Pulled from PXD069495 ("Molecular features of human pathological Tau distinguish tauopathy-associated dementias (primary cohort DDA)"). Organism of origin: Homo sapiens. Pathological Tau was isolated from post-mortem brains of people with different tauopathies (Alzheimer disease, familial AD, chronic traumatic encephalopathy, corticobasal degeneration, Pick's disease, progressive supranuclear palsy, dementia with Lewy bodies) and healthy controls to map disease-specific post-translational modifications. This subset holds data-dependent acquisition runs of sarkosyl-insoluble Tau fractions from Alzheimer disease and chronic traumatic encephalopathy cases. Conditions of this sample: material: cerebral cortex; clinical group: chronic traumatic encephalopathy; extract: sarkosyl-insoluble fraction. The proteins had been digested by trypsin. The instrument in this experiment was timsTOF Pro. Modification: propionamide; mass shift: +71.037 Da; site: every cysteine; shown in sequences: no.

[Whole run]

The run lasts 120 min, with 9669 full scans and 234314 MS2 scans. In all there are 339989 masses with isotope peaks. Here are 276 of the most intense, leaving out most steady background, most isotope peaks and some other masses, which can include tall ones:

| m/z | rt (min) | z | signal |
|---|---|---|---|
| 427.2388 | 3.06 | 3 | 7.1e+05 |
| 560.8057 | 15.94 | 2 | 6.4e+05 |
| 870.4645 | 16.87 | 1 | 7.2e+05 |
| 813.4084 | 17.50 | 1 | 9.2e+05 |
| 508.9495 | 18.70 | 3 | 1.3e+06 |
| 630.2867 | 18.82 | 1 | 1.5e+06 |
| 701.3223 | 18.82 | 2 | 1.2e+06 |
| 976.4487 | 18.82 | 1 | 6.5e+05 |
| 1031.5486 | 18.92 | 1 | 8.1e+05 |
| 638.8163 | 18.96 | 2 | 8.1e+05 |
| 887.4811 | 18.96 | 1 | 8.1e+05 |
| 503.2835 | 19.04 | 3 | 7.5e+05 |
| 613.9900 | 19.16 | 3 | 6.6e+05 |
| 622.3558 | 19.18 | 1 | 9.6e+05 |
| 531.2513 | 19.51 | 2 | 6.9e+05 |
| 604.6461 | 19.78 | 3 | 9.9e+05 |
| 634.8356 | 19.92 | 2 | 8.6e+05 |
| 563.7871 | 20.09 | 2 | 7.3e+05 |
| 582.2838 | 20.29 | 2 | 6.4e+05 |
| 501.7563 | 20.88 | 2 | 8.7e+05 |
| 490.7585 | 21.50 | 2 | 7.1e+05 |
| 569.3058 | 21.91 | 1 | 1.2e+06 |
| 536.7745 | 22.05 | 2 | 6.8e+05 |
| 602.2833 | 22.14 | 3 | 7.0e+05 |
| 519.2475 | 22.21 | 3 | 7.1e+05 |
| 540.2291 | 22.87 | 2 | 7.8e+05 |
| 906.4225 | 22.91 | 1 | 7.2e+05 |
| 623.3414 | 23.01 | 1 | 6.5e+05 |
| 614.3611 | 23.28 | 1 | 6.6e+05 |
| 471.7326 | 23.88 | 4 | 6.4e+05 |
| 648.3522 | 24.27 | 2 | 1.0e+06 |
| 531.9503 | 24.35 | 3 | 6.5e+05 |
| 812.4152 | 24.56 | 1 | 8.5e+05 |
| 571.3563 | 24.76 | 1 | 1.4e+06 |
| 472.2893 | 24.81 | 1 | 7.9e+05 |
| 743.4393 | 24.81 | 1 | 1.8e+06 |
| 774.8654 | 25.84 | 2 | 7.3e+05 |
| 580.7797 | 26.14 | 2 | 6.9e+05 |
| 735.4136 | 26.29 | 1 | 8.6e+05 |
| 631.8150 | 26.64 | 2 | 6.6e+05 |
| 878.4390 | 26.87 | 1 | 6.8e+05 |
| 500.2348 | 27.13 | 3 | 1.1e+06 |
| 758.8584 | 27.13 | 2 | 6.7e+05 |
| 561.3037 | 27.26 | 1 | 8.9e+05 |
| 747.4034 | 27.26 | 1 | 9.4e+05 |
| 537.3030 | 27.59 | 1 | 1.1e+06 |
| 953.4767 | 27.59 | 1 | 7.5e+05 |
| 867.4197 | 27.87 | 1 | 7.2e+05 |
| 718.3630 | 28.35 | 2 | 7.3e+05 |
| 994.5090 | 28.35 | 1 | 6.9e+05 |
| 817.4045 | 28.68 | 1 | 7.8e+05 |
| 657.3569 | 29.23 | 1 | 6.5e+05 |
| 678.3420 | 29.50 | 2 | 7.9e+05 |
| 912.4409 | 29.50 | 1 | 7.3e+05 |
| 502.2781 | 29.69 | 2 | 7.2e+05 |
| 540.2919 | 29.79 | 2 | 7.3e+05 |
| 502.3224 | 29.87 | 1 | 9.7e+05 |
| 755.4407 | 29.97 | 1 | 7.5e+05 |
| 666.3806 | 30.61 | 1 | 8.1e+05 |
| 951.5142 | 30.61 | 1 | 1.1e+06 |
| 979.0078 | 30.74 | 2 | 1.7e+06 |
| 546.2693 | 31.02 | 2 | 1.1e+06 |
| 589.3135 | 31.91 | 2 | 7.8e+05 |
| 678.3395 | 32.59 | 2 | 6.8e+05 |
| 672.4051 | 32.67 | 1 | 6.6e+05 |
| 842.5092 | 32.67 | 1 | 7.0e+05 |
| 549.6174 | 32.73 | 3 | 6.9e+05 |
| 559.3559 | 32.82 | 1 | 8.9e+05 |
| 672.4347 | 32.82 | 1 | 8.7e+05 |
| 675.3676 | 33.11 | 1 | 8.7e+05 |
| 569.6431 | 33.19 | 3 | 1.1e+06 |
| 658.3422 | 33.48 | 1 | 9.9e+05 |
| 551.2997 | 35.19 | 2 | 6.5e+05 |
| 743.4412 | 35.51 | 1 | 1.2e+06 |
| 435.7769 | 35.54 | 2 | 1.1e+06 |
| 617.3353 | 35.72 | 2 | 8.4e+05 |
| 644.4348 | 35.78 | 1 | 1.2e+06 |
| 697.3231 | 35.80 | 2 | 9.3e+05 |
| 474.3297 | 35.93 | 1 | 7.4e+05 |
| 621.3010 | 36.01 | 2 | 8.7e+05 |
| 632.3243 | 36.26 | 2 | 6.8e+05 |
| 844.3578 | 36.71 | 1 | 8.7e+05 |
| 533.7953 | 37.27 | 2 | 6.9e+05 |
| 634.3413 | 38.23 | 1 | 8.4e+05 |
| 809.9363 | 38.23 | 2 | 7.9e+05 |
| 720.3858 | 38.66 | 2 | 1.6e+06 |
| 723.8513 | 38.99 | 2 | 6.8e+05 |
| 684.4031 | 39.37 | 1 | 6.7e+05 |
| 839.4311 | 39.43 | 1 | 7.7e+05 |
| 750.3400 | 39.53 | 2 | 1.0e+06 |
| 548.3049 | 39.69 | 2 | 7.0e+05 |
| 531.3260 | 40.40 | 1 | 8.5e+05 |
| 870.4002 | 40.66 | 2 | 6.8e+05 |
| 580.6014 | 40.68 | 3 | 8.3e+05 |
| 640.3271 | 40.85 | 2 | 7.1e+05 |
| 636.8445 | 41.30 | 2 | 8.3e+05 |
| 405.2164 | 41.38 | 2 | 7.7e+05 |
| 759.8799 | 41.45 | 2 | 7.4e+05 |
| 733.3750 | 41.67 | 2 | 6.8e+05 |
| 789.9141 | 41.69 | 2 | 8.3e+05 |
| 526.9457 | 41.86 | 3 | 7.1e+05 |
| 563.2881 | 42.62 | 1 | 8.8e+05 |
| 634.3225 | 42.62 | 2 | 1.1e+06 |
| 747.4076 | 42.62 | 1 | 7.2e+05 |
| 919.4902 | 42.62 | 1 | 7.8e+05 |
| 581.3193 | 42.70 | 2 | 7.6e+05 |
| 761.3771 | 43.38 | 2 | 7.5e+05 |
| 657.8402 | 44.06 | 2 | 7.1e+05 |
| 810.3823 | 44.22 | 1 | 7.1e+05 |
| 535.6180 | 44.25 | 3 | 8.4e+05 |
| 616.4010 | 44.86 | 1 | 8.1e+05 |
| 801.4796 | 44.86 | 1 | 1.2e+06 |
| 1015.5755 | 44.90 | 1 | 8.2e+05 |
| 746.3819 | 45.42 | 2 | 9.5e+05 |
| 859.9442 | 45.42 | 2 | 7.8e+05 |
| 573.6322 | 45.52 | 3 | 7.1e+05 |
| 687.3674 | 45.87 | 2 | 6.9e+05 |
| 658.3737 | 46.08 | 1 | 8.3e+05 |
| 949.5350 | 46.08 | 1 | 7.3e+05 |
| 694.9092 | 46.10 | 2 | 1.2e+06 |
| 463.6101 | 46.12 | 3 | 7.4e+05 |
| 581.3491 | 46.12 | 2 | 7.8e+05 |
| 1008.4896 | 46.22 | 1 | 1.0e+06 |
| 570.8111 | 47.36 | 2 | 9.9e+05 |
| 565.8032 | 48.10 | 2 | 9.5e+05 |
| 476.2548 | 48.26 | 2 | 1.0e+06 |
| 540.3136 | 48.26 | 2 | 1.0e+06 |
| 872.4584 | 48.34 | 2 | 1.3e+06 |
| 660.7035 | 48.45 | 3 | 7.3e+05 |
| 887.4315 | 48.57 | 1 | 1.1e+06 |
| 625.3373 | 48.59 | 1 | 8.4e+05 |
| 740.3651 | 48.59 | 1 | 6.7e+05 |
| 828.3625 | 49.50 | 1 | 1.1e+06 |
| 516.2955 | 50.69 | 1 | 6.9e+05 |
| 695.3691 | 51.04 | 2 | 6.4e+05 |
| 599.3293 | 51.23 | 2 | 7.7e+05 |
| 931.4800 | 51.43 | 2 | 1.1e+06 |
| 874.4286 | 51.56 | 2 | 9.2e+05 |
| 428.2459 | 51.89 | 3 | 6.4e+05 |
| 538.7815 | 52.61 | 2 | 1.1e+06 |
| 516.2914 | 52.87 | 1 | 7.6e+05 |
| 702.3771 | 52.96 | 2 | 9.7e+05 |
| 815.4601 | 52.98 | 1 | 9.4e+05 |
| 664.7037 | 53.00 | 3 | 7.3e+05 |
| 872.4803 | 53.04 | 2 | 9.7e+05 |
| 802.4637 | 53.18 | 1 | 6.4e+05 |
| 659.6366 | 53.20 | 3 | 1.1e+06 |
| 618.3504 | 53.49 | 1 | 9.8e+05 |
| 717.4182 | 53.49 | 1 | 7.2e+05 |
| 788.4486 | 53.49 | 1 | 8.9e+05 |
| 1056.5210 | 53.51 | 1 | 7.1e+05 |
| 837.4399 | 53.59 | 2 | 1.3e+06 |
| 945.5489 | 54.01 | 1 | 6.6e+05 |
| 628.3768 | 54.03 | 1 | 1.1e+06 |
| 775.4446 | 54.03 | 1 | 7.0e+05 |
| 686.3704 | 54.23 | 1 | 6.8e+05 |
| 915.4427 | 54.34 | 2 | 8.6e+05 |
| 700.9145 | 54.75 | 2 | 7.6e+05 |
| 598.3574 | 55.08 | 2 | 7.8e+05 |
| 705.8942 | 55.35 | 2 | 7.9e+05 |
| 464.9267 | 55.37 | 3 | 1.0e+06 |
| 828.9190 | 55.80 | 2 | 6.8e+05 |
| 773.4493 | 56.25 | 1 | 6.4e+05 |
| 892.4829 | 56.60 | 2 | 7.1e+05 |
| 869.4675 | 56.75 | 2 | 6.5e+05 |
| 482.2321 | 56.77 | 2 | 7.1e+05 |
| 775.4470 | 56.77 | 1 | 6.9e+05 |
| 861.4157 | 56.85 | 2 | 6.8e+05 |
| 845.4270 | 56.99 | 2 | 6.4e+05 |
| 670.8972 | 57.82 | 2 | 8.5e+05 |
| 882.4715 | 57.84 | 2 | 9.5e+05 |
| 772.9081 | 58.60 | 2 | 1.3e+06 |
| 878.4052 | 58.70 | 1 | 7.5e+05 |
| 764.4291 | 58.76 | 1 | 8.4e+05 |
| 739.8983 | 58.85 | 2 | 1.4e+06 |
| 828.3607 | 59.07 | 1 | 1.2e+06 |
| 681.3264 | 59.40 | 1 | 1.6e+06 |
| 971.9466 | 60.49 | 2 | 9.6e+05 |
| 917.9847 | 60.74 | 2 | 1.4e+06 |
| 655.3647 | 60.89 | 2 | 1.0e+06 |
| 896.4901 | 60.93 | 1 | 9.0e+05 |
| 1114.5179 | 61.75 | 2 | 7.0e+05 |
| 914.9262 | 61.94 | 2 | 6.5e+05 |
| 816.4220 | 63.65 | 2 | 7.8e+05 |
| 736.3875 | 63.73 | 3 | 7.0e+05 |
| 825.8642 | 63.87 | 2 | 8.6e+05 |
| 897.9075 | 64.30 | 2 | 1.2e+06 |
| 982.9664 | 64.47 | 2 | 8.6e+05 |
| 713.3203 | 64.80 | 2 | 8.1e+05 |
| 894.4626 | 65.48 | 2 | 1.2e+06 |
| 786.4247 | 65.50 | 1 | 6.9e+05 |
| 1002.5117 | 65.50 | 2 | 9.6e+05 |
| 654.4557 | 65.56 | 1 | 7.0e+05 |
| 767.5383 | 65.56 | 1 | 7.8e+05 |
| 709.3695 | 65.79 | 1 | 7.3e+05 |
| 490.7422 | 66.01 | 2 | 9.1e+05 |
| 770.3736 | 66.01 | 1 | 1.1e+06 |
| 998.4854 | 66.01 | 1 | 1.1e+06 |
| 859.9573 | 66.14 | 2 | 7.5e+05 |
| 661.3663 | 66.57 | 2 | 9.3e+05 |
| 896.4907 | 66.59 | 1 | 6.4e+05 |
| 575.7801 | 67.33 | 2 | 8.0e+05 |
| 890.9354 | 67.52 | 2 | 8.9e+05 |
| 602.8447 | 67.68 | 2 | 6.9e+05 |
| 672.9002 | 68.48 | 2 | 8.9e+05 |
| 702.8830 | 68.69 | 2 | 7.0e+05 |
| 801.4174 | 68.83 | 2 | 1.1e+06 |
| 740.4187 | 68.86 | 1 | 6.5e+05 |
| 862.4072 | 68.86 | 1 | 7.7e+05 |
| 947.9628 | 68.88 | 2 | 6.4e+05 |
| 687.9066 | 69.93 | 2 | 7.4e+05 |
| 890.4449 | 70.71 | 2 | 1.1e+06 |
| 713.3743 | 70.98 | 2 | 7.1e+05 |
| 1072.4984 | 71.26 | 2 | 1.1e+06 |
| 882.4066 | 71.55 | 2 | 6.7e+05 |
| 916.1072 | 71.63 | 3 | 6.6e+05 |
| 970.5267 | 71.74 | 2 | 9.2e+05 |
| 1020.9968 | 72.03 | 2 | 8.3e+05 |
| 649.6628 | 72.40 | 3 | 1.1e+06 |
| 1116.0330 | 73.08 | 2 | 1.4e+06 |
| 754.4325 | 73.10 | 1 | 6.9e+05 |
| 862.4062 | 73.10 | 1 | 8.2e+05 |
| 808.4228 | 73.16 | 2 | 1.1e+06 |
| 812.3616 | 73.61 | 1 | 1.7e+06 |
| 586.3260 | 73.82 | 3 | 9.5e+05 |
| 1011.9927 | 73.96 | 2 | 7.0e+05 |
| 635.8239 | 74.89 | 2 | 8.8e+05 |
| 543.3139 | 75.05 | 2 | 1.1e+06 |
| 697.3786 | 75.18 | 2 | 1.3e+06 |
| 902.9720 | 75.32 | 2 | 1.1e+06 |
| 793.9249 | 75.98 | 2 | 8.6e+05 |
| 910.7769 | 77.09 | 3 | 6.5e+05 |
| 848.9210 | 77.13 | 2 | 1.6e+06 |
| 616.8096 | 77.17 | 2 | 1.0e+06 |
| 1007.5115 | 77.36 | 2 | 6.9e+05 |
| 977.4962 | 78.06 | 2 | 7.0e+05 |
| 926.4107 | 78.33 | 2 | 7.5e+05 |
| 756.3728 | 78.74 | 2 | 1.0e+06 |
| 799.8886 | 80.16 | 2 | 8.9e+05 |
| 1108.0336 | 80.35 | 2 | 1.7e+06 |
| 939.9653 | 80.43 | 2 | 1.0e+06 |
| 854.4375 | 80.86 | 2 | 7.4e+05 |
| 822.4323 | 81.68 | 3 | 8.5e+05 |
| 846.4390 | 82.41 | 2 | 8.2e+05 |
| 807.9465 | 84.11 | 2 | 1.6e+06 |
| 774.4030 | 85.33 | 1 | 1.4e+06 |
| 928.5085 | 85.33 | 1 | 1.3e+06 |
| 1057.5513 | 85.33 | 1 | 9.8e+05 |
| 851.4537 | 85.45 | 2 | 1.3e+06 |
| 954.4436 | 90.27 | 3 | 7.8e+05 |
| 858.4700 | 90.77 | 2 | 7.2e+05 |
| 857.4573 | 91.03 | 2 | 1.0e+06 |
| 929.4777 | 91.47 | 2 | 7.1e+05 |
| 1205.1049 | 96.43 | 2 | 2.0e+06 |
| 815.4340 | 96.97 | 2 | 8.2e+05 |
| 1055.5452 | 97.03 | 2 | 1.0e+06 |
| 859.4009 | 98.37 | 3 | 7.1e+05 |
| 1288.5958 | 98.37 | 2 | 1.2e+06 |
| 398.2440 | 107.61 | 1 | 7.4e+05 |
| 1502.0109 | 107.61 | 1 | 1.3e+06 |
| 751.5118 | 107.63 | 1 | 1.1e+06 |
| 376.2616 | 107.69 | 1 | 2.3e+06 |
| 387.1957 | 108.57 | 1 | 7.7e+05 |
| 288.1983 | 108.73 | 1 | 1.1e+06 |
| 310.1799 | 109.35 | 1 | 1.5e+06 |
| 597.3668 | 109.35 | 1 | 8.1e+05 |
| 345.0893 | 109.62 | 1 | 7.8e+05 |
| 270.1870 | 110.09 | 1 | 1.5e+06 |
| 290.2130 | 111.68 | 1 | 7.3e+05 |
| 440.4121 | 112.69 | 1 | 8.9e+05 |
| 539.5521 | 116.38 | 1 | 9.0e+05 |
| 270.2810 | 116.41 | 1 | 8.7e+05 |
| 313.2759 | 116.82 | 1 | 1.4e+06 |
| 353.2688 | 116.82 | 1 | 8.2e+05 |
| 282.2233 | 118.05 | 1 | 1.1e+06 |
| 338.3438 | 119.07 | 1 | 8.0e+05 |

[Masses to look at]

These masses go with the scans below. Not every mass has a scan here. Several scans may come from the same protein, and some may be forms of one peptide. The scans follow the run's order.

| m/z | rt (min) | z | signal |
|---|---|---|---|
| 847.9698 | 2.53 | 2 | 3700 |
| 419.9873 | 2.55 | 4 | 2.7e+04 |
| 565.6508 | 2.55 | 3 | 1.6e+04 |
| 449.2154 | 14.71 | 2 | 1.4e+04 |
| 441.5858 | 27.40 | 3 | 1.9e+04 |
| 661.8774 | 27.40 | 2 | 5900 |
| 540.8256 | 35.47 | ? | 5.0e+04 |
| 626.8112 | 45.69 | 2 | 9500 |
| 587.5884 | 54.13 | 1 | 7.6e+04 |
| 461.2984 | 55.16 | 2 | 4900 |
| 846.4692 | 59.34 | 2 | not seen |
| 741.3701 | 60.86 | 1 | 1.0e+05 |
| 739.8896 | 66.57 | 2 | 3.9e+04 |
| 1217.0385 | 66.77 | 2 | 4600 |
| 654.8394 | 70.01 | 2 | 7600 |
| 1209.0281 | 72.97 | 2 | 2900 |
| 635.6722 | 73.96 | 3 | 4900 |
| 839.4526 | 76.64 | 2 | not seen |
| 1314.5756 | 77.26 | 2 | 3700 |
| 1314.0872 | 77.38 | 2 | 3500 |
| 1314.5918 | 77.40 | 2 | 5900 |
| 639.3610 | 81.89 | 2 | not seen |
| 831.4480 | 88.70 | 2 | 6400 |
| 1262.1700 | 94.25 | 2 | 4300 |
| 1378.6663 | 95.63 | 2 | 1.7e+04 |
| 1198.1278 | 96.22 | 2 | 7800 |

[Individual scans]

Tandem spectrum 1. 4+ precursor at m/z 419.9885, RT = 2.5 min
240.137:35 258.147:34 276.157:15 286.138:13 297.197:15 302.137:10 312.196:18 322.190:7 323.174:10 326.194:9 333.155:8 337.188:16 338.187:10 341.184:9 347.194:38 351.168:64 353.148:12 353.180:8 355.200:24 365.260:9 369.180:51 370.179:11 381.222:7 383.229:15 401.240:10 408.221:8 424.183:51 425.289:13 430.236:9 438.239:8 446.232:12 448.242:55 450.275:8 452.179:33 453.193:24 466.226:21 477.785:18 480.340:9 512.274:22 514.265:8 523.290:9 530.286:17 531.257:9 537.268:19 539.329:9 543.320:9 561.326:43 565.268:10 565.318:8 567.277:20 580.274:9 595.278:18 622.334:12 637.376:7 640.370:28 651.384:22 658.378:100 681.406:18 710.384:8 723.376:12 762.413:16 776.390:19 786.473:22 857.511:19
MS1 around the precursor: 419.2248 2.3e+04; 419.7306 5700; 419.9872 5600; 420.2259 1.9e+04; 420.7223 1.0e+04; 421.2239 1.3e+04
Peak assignments: y2 +EK (276.157), y3 +A (347.194), y4 +T (448.242), y5 +L (561.326), y6 +P (658.378), y7 +K (786.473), y8 +A (857.511), y9^2+ +P (477.785), b2 +E(-18.01)K (240.137), b3 +E (369.180), b4 +P (466.226), b5 +E (595.278), b6 +K (723.376), b8^2+ +PA (446.232), y2-H2O (258.147), y4-H2O (430.236), y5-H2O (543.320), y6-H2O (640.370), b3-H2O (351.168), b6-H2O^2+ (353.180), a3 (341.184), a4 (438.239), a5 (567.277), int(TAE) (302.137), int(KEP-H2O) (337.188), int(KEP) (355.200), int(PLTA) (383.229), int(KPAK) (425.289), int(PLTAE) (512.274), int(PEKPA) (523.290), int(PEKPAK) (651.384)
Top hit: E(-18.01)KEPEKPAKPLTAEK
Probability correct: 0.50
Lower-ranked matches: EKE(-18.01)PEKPAKPLTAEK - 0.35; EKEPE(-18.01)KPAKPLTAEK - 0.05

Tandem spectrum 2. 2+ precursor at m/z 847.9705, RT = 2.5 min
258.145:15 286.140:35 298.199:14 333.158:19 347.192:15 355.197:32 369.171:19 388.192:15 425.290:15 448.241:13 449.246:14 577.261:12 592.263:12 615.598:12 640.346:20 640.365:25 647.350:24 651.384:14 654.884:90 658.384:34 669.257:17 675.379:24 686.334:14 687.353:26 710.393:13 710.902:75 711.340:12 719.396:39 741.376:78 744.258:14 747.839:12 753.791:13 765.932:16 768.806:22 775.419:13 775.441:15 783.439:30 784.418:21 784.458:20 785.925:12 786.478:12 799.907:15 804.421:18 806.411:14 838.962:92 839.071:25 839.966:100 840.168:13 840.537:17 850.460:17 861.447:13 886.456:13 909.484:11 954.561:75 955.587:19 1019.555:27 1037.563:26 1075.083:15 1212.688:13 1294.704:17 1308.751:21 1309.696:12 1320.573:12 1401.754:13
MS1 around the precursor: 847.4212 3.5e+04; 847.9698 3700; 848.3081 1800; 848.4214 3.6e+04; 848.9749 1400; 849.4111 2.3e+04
Peak assignments: y3 +AEK (347.192), y4 +T (448.241), y6 +PL (658.384), y7 +K (786.478), y9 +PA (954.561), y12 +PEK (1308.751), y12^2+ (654.884), y13^2+ +E (719.396), y14^2+ +K (783.439), b2 +EK (258.145), b6 (741.376), b9 +PAK (1037.563), b13^2+ (710.393), y6-H2O (640.365), b3-H2O (369.171), b9-H2O (1019.555), b13-H2O (1401.754), p-H2O^2+ (838.962), int(KEP) (355.197), int(KPAK) (425.290), int(PEKPAK) (651.384)
Top hit: EKEPEKPAKPLTAEK
Probability correct: 0.99

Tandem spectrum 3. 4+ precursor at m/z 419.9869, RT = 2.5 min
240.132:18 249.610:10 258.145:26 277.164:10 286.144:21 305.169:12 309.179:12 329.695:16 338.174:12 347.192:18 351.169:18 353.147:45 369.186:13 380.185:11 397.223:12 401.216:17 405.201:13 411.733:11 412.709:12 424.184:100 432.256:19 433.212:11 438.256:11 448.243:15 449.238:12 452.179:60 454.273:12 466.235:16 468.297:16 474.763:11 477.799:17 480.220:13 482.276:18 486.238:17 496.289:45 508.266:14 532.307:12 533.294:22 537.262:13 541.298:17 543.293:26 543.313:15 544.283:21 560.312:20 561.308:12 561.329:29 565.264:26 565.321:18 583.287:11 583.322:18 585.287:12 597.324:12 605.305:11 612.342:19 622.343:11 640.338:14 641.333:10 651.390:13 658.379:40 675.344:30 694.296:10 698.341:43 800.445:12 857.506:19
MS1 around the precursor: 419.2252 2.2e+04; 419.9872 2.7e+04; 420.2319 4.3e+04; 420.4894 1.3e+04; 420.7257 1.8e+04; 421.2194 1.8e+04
Against scan 2, this peptide measures about 18.01 Da lighter. The peaks in common include that scan's y3, y4 and y6. Moved by the same mass: that scan's b2 to 240.132.
Peak assignments: y3 +AEK (347.192), y4 +T (448.243), y5 +L (561.329), y6 +P (658.379), y6^2+ (329.695), y8 +AK (857.506), b2 +(-18.01)-EK (240.132), b3 +E (369.186), b4 +P (466.235), y2-H2O (258.145), y5-H2O (543.313), b3-H2O (351.169)
Top hit: (-18.01)-EKEPEKPAKPLTAEK
Probability correct: 0.55

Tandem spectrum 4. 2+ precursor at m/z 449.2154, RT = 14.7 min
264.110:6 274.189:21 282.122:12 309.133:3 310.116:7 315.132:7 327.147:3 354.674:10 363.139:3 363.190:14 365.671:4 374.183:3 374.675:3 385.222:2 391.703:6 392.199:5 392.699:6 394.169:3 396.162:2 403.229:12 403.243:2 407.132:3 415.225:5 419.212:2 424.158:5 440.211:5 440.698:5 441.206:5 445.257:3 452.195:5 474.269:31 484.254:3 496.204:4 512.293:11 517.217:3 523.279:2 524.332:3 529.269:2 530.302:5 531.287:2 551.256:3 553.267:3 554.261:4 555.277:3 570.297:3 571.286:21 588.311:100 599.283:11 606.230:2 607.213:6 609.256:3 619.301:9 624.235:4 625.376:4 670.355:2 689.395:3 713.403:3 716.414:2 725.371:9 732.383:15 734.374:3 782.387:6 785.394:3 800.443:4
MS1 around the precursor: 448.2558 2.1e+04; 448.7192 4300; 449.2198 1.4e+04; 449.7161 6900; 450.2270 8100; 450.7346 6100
Peak assignments: none made
Top hit: not identified

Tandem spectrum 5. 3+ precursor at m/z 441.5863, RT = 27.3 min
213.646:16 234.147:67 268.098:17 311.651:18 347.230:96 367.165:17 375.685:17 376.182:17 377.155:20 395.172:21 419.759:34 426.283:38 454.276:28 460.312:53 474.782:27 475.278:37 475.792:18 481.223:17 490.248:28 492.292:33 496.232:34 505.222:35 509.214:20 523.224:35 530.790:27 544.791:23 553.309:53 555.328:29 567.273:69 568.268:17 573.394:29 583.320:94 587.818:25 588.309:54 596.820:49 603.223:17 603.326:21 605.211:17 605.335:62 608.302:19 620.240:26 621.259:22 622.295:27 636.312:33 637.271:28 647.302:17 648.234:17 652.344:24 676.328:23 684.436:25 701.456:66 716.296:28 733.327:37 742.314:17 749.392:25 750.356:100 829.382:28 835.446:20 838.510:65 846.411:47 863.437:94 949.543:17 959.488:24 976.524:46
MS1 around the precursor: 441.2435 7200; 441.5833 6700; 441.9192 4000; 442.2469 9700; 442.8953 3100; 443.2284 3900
Peak assignments: y2 +SK (234.147), y3 +L (347.230), y4 +I (460.312), y5 +L (573.394), y6 +Q (701.456), y7 +H (838.510), y7^2+ (419.759), y10^2+ +NEQ (605.335), b5 (622.295), b5^2+ (311.651), b6 +Q (750.356), b6^2+ (375.685), b7 +L (863.437), b8 +I (976.524), y6-NH3 (684.436), y8-NH3 (949.543), y8-H2O^2+ (474.782), y8-NH3^2+ (475.278), y10-NH3^2+ (596.820), b6-NH3 (733.327), b6-NH3^2+ (367.165), b7-NH3 (846.411), b8-NH3 (959.488), a7 (835.446), int(HQLI) (492.292), int(NEQH) (509.214), int(EQHQ) (523.224)
Top hit: LNEQHQLILSK
Probability correct: 0.99

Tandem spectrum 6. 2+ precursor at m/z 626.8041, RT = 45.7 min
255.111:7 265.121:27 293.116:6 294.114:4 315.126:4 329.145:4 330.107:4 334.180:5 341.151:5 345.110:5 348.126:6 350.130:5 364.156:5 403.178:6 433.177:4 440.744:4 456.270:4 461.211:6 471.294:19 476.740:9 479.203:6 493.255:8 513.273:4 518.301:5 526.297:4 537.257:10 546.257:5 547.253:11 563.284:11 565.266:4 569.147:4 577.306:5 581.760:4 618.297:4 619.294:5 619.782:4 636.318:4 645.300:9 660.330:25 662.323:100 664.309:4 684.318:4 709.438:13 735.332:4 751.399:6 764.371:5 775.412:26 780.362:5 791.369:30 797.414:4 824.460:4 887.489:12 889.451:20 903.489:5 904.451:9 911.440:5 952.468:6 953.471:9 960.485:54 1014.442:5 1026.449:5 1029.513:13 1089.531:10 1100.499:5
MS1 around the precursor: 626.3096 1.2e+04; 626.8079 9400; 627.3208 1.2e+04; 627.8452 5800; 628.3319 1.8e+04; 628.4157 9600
Peak assignments: y4 (565.266), y5 +P (662.323), y6 +L (775.412), y7 +N (889.451), y8 +A (960.485), y9 +E (1089.531), b2 +YE (293.116), b3 +A (364.156), y4-H2O (547.253), y5-NH3 (645.300), a2 (265.121), p-NH3^2+ (618.297)
Top hit: YEANLPENFR
Probability correct: 0.99

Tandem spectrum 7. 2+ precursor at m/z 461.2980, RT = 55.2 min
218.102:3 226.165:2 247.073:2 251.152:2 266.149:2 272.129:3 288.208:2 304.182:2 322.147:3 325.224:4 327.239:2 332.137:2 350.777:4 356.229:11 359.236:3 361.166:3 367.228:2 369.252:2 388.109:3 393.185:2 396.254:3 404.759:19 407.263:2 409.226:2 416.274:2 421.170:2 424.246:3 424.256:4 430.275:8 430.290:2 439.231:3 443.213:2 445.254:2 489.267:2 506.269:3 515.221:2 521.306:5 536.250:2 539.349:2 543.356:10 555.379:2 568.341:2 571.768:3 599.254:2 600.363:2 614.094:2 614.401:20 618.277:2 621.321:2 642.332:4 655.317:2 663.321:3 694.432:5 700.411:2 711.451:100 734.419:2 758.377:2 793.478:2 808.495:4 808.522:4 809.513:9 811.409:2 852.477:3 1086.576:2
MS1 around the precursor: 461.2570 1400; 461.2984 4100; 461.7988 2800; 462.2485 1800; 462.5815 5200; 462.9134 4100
Peak assignments: y2 +LR (288.208), y3 +A (359.236), y4 +A (430.275), y5 +L (543.356), y6 +A (614.401), y7 +P (711.451), y7^2+ (356.229), y8 +P (808.495), y8^2+ (404.759), y7-NH3 (694.432), int(PPA) (266.149), int(LAAL) (369.252), int(PALAA) (424.256), int(PPALAA) (521.306)
Top hit: LPPALAALR
Probability correct: 0.99

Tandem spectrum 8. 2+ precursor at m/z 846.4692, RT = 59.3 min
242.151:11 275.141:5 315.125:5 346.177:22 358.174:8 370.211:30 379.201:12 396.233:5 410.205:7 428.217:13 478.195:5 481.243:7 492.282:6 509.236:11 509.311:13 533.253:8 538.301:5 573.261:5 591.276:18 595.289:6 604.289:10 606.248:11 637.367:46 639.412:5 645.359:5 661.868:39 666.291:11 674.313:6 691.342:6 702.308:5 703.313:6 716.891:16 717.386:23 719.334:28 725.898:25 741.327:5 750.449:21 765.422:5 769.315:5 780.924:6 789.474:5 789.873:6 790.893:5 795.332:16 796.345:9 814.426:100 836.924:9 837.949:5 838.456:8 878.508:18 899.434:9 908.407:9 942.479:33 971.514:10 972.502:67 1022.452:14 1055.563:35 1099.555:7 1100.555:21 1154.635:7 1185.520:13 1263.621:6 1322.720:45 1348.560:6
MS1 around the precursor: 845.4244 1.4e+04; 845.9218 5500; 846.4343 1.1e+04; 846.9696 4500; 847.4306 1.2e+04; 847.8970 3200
Peak assignments: y4 (533.253), y5 +A (604.289), y7 +PL (814.426), y8 +Q (942.479), y9 +L (1055.563), y10 +V (1154.635), y12 +PA (1322.720), y12^2+ (661.868), y13^2+ +Q (725.898), b2 +LQ (242.151), b3 +Q (370.211), b5 +PA (538.301), b6 +V (637.367), b7 +L (750.449), b8 +Q (878.508), y13-H2O^2+ (716.891), y13-NH3^2+ (717.386), y14-H2O^2+ (780.924), p-NH3^2+ (837.949), int(PAVLQ) (509.311), p-NH3^2+ iso1 (838.456)
Top hit: LQQPAVLQPLASCPR
Probability correct: 0.99

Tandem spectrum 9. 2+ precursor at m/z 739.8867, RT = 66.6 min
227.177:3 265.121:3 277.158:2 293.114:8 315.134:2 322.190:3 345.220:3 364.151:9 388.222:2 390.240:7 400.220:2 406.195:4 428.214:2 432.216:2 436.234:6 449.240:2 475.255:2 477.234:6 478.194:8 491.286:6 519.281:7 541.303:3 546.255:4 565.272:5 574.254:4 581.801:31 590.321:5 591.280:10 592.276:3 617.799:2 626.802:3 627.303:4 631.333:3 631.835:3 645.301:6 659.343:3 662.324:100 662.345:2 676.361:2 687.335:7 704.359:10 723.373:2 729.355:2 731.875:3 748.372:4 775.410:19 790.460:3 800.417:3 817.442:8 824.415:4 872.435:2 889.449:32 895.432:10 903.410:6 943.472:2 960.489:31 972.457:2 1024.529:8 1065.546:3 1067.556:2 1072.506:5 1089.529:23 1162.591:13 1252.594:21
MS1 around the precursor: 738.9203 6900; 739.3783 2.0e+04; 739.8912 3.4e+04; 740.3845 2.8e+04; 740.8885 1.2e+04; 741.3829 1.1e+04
Compared with scan 6, this peptide measures about 226.17 Da heavier. Recurring here: that scan's y4, y5, y6, y7, y8 and y9. Moved by the same mass: scan 6's b2 to 519.281 (b4 here), b3 to 590.321 (b5 here).
Peak assignments: y2 +FR (322.190), y3 +N (436.234), y4 +E (565.272), y5 +P (662.324), y6 +L (775.410), y7 +N (889.449), y8 +A (960.489), y9 +E (1089.529), y10 +Y (1252.594), y10^2+ (626.802), b2 +LL (227.177), b3 +Y (390.240), b4 +E (519.281), b5 +A (590.321), b6 +N (704.359), b7 +L (817.442), y5-NH3 (645.301), y7-NH3 (872.435), y8-NH3 (943.472), y9-NH3 (1072.506), y10-H2O^2+ (617.799), b6-NH3 (687.335), b7-NH3 (800.417), a4 (491.286), int(YE) (293.114), int(YEA) (364.151), int(LYE) (406.195), int(EANL) (428.214), int(LYEA) (477.234), int(YEAN) (478.194), y10^2+ iso1 (627.303)
Top hit: LLYEANLPENFR
Probability correct: 0.99

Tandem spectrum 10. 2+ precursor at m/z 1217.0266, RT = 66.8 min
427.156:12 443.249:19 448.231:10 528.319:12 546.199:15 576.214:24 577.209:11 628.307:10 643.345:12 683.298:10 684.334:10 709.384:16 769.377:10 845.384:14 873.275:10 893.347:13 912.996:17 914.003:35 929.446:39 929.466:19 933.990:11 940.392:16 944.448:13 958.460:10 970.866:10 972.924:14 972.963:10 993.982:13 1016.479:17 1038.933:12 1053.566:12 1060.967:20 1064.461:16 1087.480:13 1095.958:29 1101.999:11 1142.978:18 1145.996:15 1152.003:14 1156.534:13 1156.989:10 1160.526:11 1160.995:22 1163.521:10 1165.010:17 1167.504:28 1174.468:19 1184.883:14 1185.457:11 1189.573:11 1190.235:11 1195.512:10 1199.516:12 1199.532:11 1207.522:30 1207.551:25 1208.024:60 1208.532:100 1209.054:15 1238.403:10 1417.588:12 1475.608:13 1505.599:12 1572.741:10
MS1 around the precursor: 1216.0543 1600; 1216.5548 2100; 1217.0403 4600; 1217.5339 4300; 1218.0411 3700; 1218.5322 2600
Peak assignments: y3 +SWR (448.231), y8 (929.446), y9 +S (1016.479), b5 (576.214), b8 +PYG (893.347), b12 (1417.588), p-H2O^2+ (1208.024), p-H2O^2+ iso1 (1208.532)
Top hit: QADSCPYGTM(+15.99)YLSPPADTSWR
Probability correct: 0.90

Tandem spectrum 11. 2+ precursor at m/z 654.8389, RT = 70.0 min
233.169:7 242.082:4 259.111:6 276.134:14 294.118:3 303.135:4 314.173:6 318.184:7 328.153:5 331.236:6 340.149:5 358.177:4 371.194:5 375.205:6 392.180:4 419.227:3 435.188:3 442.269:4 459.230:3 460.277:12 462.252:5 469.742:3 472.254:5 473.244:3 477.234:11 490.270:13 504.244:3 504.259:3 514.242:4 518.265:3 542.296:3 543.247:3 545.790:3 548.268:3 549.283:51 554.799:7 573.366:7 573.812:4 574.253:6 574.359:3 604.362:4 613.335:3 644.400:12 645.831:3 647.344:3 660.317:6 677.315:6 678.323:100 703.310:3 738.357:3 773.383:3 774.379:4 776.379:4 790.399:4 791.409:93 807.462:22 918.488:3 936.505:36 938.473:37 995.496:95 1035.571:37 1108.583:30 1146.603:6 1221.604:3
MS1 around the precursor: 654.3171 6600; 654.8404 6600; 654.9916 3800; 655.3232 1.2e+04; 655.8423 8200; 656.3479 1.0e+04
Peak assignments: y3 +CLR (462.252), y4 +S (549.283), y5 +E (678.323), y6 +L (791.409), y7 +F (938.473), y7^2+ (469.742), y8 +G (995.496), y9 +L (1108.583), y9^2+ (554.799), b3 +AEL (314.173), b4 +G (371.194), b5 +F (518.265), y5-H2O (660.317), y6-NH3 (774.379), y9-H2O^2+ (545.790), b6-H2O (613.335), a5 (490.270), p-H2O^2+ (645.831), int(LGF) (318.184), int(FLES) (477.234)
Top hit: AELGFLESCLR
Probability correct: 0.99

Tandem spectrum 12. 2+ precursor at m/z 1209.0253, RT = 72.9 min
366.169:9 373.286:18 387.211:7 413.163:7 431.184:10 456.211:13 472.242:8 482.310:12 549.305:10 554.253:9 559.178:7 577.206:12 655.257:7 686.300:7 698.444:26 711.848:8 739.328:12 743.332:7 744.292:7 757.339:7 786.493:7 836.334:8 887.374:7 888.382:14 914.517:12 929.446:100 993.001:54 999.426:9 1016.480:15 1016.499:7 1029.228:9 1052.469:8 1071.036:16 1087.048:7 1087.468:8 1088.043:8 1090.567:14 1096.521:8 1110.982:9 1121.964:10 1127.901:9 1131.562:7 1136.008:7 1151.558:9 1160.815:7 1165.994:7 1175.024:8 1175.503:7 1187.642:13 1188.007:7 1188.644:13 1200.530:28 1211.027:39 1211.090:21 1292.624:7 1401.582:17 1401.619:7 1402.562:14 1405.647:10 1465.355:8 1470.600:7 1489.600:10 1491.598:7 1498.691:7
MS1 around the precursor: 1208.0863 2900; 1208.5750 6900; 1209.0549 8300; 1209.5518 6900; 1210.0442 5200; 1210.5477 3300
Relative to scan 10, this peptide measures about 16.00 Da lighter. Shared peaks include that scan's y8 and y9. Shifted by that mass: scan 10's b12 to 1401.582.
Peak assignments: y8 (929.446), y9 +S (1016.480), y11 +YL (1292.624), b7 (836.334), b12 (1401.582), y12-H2O (1405.647), y20-H2O^2+ (1136.008), b5-NH3 (559.178), b6-H2O (655.257), b13-H2O (1470.600), p-NH3^2+ (1200.530)
Top hit: QADSCPYGTMYLSPPADTSWR
Probability correct: 0.60
Probable co-eluting peptide: EDSVPTGAEENVVCESPVEIIK, 2+, precursor 1208.08. Ions: b7 (686.300), y6 (698.444), b8 (757.339), y8 (914.517), y10 (1187.642)

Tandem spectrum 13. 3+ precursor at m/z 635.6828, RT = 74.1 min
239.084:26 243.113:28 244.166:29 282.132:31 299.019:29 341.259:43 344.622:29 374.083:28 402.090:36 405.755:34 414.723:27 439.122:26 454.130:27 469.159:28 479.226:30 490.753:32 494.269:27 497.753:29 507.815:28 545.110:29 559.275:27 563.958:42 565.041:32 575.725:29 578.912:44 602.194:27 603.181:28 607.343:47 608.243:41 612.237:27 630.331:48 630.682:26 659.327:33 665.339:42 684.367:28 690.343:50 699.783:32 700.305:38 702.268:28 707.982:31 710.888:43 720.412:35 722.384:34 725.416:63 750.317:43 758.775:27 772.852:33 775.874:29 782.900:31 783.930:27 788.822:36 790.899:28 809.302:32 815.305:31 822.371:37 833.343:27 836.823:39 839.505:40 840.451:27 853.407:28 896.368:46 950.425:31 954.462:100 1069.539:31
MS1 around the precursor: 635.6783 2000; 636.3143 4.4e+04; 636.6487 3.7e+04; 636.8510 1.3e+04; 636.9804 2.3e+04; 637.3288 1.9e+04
Peak assignments: y5 (607.343), y6 +D (722.384), y7 +M (853.407), y8 +T (954.462), y14^2+ (782.900), b3 +VKI (341.259), b7 (725.416)
Top hit: VKIPEGTILTMDM(+15.99)LTVK
Probability correct: 0.90

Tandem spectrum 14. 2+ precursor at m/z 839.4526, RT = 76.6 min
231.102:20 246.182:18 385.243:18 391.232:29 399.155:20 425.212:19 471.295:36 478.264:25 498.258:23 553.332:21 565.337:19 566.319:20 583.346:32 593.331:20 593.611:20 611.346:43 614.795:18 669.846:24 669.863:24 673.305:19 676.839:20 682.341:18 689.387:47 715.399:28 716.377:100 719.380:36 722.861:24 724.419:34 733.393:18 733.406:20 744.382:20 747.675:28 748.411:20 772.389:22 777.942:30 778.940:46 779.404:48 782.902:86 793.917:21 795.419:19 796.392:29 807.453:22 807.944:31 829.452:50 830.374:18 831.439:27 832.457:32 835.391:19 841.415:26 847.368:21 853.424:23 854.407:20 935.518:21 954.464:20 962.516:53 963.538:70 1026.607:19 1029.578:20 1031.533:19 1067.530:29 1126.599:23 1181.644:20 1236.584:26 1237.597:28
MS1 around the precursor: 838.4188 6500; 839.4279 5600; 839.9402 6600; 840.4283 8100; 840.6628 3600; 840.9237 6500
Relative to scan 13, the neutral mass is about 227.14 Da lighter. The peaks in common include that scan's y7, y8 and y14^2+.
Peak assignments: y2 +VK (246.182), y7 (853.424), y8 +T (954.464), y9 +L (1067.530), y12^2+ +GTI (669.846), y14^2+ +PE (782.902), b5 (498.258), b6 +I (611.346), b7 +L (724.419), y7-H2O (835.391), b6-H2O (593.331), b8-H2O (807.453), a6 (583.346)
Top hit: IPEGTILTMDM(+15.99)LTVK
Probability correct: 0.50
Lower-ranked matches: IPEGTILTM(+15.99)DMLTVK - 0.45

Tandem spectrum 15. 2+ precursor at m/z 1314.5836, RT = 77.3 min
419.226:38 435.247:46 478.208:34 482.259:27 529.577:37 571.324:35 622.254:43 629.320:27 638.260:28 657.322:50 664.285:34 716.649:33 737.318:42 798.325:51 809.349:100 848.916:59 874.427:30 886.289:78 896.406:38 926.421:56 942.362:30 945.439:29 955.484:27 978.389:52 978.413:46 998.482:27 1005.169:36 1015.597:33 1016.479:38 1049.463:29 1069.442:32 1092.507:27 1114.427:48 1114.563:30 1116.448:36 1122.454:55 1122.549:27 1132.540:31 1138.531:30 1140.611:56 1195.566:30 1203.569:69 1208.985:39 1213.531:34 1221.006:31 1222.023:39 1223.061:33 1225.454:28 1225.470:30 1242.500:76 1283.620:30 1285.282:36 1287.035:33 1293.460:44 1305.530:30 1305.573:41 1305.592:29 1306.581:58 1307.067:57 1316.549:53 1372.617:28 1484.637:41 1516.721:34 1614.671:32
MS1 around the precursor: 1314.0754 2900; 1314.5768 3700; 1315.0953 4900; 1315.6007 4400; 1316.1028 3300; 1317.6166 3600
Peak assignments: y4 (419.226), y7 +QDM(+15.99) (809.349), y9 +CM (1114.427), y10 +Q (1242.500), b8 (945.439), b9 +A (1016.479), y10-NH3 (1225.470), y13-NH3^2+ (798.325), p-H2O^2+ (1305.573)
Top hit: SVN(+0.98)LDQWTAEQIQCMQDM(+15.99)GNTK
Probability correct: 0.25
Lower-ranked matches: SVNLDQWTAEQIQCMQDM(+15.99)GNTK via the M+1 peak - 0.20; SVNLDQWTAEQ(+0.98)IQCMQDM(+15.99)GNTK - 0.15; SVNLDQ(+0.98)WTAEQIQCMQDM(+15.99)GNTK - 0.05

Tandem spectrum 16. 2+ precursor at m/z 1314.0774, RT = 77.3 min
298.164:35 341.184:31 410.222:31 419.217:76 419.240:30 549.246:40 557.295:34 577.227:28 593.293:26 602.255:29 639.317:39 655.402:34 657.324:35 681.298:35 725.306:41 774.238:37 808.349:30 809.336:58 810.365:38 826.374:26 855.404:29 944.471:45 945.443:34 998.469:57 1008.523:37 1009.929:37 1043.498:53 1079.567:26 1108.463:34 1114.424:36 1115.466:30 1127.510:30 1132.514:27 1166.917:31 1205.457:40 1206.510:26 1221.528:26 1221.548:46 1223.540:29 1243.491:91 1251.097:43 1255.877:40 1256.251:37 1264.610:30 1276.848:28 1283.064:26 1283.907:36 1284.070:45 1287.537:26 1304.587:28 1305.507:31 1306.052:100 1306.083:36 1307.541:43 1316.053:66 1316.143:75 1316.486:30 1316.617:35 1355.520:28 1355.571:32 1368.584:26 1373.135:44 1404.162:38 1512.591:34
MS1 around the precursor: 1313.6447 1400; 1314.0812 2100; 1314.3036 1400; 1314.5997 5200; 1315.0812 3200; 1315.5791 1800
Peak assignments: y4 (419.217), y6 +DM(+15.99) (681.298), y7 +Q (809.336), y9 +CM (1114.424), y11 +IQ (1355.571), b6 (657.324), b6-H2O (639.317), b7-NH3 (826.374), b9-NH3 (998.469), b10-NH3 (1127.510)
Top hit: SVNLDQWTAEQIQCMQDM(+15.99)GNTK
Probability correct: 0.80
Lower-ranked matches: SVNLDQWTAEQIQCM(+15.99)QDMGNTK - 0.05

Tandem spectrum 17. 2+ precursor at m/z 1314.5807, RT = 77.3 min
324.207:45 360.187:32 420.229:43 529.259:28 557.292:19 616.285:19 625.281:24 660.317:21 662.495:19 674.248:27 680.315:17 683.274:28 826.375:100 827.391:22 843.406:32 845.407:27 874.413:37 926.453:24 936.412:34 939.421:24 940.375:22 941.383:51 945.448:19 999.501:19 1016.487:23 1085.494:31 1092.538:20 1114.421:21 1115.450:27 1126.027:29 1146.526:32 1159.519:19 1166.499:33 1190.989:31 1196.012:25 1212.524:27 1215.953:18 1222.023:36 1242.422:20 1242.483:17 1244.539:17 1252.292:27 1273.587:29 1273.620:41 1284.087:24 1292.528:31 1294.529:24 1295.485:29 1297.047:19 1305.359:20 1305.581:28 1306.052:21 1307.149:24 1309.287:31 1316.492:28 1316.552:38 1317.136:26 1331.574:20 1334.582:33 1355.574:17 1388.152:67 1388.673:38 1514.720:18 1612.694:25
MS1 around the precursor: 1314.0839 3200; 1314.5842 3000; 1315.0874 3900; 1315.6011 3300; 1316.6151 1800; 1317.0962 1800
Peak assignments: none made
Top hit: unassigned

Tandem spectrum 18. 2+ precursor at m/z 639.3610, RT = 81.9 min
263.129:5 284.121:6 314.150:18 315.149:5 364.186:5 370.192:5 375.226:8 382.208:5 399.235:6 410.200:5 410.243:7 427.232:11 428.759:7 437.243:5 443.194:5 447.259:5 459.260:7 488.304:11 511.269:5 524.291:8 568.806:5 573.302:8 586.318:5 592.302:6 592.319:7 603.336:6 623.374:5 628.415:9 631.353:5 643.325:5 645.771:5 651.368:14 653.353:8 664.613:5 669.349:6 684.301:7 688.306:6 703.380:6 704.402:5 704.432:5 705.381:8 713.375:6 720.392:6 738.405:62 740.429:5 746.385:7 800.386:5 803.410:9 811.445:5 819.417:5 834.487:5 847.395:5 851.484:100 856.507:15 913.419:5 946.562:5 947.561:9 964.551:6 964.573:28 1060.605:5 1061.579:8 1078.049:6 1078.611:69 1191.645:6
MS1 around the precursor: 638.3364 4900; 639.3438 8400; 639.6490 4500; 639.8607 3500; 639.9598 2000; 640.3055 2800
Peak assignments: y3 +DLK (375.226), y4 +L (488.304), y5 +Y (651.368), y6 +S (738.405), y7 +L (851.484), y8 +I (964.573), y9 +N (1078.611), b3 +AQN (314.150), b4 +I (427.232), y6-H2O (720.392), y8-H2O (946.562), y8-NH3 (947.561), y9-H2O (1060.605), y9-NH3 (1061.579), b4-NH3 (410.200), a4 (399.235), int(LSY) (364.186)
Top hit: AQNILSYLDLK
Probability correct: 0.99

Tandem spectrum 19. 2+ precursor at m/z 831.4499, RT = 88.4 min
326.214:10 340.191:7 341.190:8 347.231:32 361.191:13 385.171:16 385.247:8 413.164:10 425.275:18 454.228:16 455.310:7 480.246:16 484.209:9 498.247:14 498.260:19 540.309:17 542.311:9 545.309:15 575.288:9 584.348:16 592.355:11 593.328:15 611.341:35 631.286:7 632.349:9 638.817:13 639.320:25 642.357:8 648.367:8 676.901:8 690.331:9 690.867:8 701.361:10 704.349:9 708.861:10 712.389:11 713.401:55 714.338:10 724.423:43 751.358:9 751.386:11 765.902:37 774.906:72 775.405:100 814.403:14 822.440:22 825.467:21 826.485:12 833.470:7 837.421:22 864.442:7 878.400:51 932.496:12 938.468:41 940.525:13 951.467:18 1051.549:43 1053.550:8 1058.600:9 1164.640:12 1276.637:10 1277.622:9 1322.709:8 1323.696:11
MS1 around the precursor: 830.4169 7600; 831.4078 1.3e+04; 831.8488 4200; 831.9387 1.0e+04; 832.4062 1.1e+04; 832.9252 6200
Peak assignments: y3 +TVK (347.231), y7 (837.421), y8 +T (938.468), y9 +L (1051.549), y10 +I (1164.640), y12 +GT (1322.709), y14^2+ +PE (774.906), b3 +IPE (340.191), b5 +GT (498.260), b6 +I (611.341), b7 +L (724.423), b8 +T (825.467), y14-H2O^2+ (765.902), b5-H2O (480.246), b6-H2O (593.328), p-H2O^2+ (822.440), int(PEGT) (385.171), int(GTIL) (385.247), y14^2+ iso1 (775.405)
Top hit: IPEGTILTMDMLTVK
Probability correct: 0.99

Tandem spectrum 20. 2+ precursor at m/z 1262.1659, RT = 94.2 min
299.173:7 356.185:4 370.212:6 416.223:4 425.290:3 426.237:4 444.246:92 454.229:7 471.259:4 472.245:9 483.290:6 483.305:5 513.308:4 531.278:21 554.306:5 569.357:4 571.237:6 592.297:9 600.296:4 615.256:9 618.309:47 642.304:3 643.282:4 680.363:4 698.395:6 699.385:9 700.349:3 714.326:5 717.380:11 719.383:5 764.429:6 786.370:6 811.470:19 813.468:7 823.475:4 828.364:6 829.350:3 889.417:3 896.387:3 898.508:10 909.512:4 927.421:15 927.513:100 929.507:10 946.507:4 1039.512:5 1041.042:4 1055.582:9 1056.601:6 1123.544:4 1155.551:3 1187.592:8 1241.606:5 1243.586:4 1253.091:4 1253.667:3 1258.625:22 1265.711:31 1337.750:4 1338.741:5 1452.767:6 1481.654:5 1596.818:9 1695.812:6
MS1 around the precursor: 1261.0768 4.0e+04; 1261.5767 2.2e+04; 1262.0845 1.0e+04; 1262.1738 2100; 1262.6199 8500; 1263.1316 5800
Peak assignments: y4 (444.246), y5 +S (531.278), y6 +S (618.309), y7 +V (717.380), y9 +PL (927.513), y10 +Q (1055.582), y12 +PL (1265.711), b3 +NAI (299.173), b4 +A (370.212), b5 +I (483.290), b7 +TN (698.395), b8 +I (811.470), b9 +S (898.508), b12 +SSD (1187.592), b13 +A (1258.625), b16 +PLQ (1596.818), y4-H2O (426.237), y6-H2O (600.296), y7-NH3 (700.349), y9-H2O (909.512), b7-H2O (680.363), b13-NH3 (1241.606), p-NH3^2+ (1253.667)
Top hit: NAIAITNISSSDAPLQPLVSSPSLQ
Probability correct: 0.99

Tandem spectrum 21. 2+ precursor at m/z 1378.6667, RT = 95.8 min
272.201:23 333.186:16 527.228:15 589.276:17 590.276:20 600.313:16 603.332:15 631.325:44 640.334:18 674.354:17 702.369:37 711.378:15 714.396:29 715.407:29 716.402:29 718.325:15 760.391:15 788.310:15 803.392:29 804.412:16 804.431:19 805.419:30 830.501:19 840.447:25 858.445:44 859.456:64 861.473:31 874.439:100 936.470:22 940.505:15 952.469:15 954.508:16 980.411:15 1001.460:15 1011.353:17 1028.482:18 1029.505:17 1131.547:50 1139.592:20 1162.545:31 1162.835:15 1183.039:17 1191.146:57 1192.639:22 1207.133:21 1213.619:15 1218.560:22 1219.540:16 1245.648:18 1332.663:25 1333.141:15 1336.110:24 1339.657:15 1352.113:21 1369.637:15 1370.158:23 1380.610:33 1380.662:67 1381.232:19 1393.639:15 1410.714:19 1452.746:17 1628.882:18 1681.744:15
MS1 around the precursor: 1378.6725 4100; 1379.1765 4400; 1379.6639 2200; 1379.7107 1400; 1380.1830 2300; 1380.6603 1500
Peak assignments: y6 (714.396), y7 +F (861.473), y12 (1393.639), b6 (631.325), b7 +A (702.369), b9 +GV (858.445), y5-NH3 (600.313), b9-H2O (840.447), a6 (603.332), p-H2O^2+ (1369.637), p-NH3^2+ (1370.158)
Top hit: ELTSSLAGVGDVSFDSDSQFPLDELK
Probability correct: 0.60

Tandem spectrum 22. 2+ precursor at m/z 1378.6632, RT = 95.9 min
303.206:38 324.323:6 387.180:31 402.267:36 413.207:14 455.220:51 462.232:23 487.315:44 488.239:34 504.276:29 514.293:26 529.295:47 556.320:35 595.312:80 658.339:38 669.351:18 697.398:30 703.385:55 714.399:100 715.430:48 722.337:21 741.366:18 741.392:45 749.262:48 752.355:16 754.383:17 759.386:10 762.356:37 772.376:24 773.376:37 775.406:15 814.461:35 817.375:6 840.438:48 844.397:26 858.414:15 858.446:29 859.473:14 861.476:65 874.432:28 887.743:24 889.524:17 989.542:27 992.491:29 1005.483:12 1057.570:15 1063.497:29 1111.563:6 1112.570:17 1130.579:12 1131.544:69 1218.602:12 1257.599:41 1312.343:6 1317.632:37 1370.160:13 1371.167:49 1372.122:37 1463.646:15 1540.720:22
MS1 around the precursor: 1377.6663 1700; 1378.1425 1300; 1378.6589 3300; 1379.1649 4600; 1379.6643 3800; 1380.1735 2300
Peak assignments: y4 (504.276), y6 +PL (714.399), y7 +F (861.476), y8 +Q (989.542), y13 (1540.720), y20^2+ (1063.497), y24^2+ (1257.599), b8 (759.386), b9 +V (858.446), y13-NH3^2+ (762.356), b4-H2O (413.207), b8-H2O (741.366), b9-H2O (840.438), b12-H2O (1111.563), p-NH3^2+ (1370.160)
Top hit: ELTSSLAGVGDVSFDSDSQFPLDELK
Probability correct: 0.90

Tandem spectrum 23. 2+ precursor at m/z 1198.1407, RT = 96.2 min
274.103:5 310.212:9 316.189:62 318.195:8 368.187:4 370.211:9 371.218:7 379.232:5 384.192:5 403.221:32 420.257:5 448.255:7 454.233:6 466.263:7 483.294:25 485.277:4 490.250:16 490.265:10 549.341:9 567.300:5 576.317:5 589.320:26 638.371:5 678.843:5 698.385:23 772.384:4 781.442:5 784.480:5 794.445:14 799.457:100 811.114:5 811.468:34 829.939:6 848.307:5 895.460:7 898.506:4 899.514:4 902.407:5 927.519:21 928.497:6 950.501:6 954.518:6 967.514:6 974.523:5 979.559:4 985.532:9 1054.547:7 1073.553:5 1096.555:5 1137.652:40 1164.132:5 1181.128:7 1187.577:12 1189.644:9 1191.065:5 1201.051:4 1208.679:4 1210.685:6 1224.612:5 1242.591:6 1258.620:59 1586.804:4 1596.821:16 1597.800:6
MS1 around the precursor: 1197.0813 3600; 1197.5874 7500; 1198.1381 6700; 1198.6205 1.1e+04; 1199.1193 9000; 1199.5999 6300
Relative to scan 20, the neutral mass is about 128.05 Da lighter. The peaks in common include that scan's b4, b5, b7, b8, b9, b12, b13 and b16. Shifted by that mass: scan 20's y4 to 316.189 (y3 here), y5 to 403.221 (y4 here), y6 to 490.250 (y5 here), y7 to 589.320 (y6 here), y9 to 799.457 (y8 here).
Peak assignments: y3 +PSL (316.189), y4 +S (403.221), y5 +S (490.250), y6 +V (589.320), y8 +PL (799.457), y9 +Q (927.519), y11 +PL (1137.652), y12 +A (1208.679), b4 (370.211), b5 +I (483.294), b7 +TN (698.385), b8 +I (811.468), b9 +S (898.506), b10 +S (985.532), b12 +SD (1187.577), b13 +A (1258.620), b16 +PLQ (1596.821), y8-H2O (781.442), b5-NH3 (466.263), b8-NH3 (794.445), b10-H2O (967.514), b11-H2O (1054.547), p-NH3^2+ (1189.644), int(SDA) (274.103), int(PLV) (310.212), int(PLQPL) (549.341), b9 iso1 (899.514)
Top hit: NAIAITNISSSDAPLQPLVSSPSL
Probability correct: 0.99

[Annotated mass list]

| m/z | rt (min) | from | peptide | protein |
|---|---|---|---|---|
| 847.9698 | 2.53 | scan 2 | EKEPEKPAKPLTAEK | SMAP1 |
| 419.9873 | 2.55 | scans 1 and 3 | (-18.01)-EKEPEKPAKPLTAEK (uncertain) | SMAP1, if the peptide is right |
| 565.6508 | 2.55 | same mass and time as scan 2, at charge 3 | EKEPEKPAKPLTAEK | SMAP1 |
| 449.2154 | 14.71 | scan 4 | no label | - |
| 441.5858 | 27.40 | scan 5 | LNEQHQLILSK | SMAP1 |
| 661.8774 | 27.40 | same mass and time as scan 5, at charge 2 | LNEQHQLILSK | SMAP1 |
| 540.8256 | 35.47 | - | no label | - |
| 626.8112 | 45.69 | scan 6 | YEANLPENFR | SMAP1 |
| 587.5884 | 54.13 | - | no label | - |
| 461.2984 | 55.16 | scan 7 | LPPALAALR | RABGGTA |
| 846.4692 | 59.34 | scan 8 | LQQPAVLQPLASCPR | RABGGTA |
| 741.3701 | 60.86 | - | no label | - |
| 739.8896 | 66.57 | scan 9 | LLYEANLPENFR | SMAP1 |
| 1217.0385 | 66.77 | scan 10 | QADSCPYGTM(+15.99)YLSPPADTSWR | CRTC1 |
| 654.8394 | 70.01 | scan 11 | AELGFLESCLR | RABGGTA |
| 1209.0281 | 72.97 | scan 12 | QADSCPYGTMYLSPPADTSWR (uncertain) | CRTC1, if the peptide is right |
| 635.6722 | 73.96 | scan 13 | VKIPEGTILTMDM(+15.99)LTVK | NANS |
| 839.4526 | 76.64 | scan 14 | IPEGTILTMDM(+15.99)LTVK (site uncertain) | NANS |
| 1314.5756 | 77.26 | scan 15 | SVN(+0.98)LDQWTAEQIQCMQDM(+15.99)GNTK (only a guess) | SMAP1, if the peptide is right |
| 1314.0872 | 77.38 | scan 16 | SVNLDQWTAEQIQCMQDM(+15.99)GNTK (site uncertain) | SMAP1 |
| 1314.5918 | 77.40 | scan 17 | no label | - |
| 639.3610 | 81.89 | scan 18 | AQNILSYLDLK | BAG5 |
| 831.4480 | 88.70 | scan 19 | IPEGTILTMDMLTVK | NANS |
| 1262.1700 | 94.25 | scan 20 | NAIAITNISSSDAPLQPLVSSPSLQ | SMAP1 |
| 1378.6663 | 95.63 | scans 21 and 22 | ELTSSLAGVGDVSFDSDSQFPLDELK | CRTC1 |
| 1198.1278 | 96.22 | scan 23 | NAIAITNISSSDAPLQPLVSSPSL | SMAP1 |

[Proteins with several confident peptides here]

- Scans 1, 2, 5, 6, 9, 16, 20 and 23: 7 peptides of Stromal membrane-associated protein 1 (SMAP1, Q8IYB5). These scans cover residues 13-23, 72-93, 96-107, 132-156 and 178-192 of its 467 residues. Scans 3 and 15 may belong here too.
- Scans 7, 8 and 11: 3 peptides of Geranylgeranyl transferase type-2 subunit alpha (RABGGTA, Q92696). These scans cover residues 91-101, 478-486 and 520-534 of its 567 residues.
- Scans 10 and 22: 2 peptides of CREB-regulated transcription coactivator 1 (CRTC1, Q6UUV9). These scans cover residues 127-147 and 576-601 of its 634 residues. Scans 12 and 21 may belong here too.
- Scans 13, 14 and 19: 2 peptides of N-acetylneuraminate-9-phosphate synthase (NANS, Q9NR45). These scans cover residues 299-315 of its 359 residues.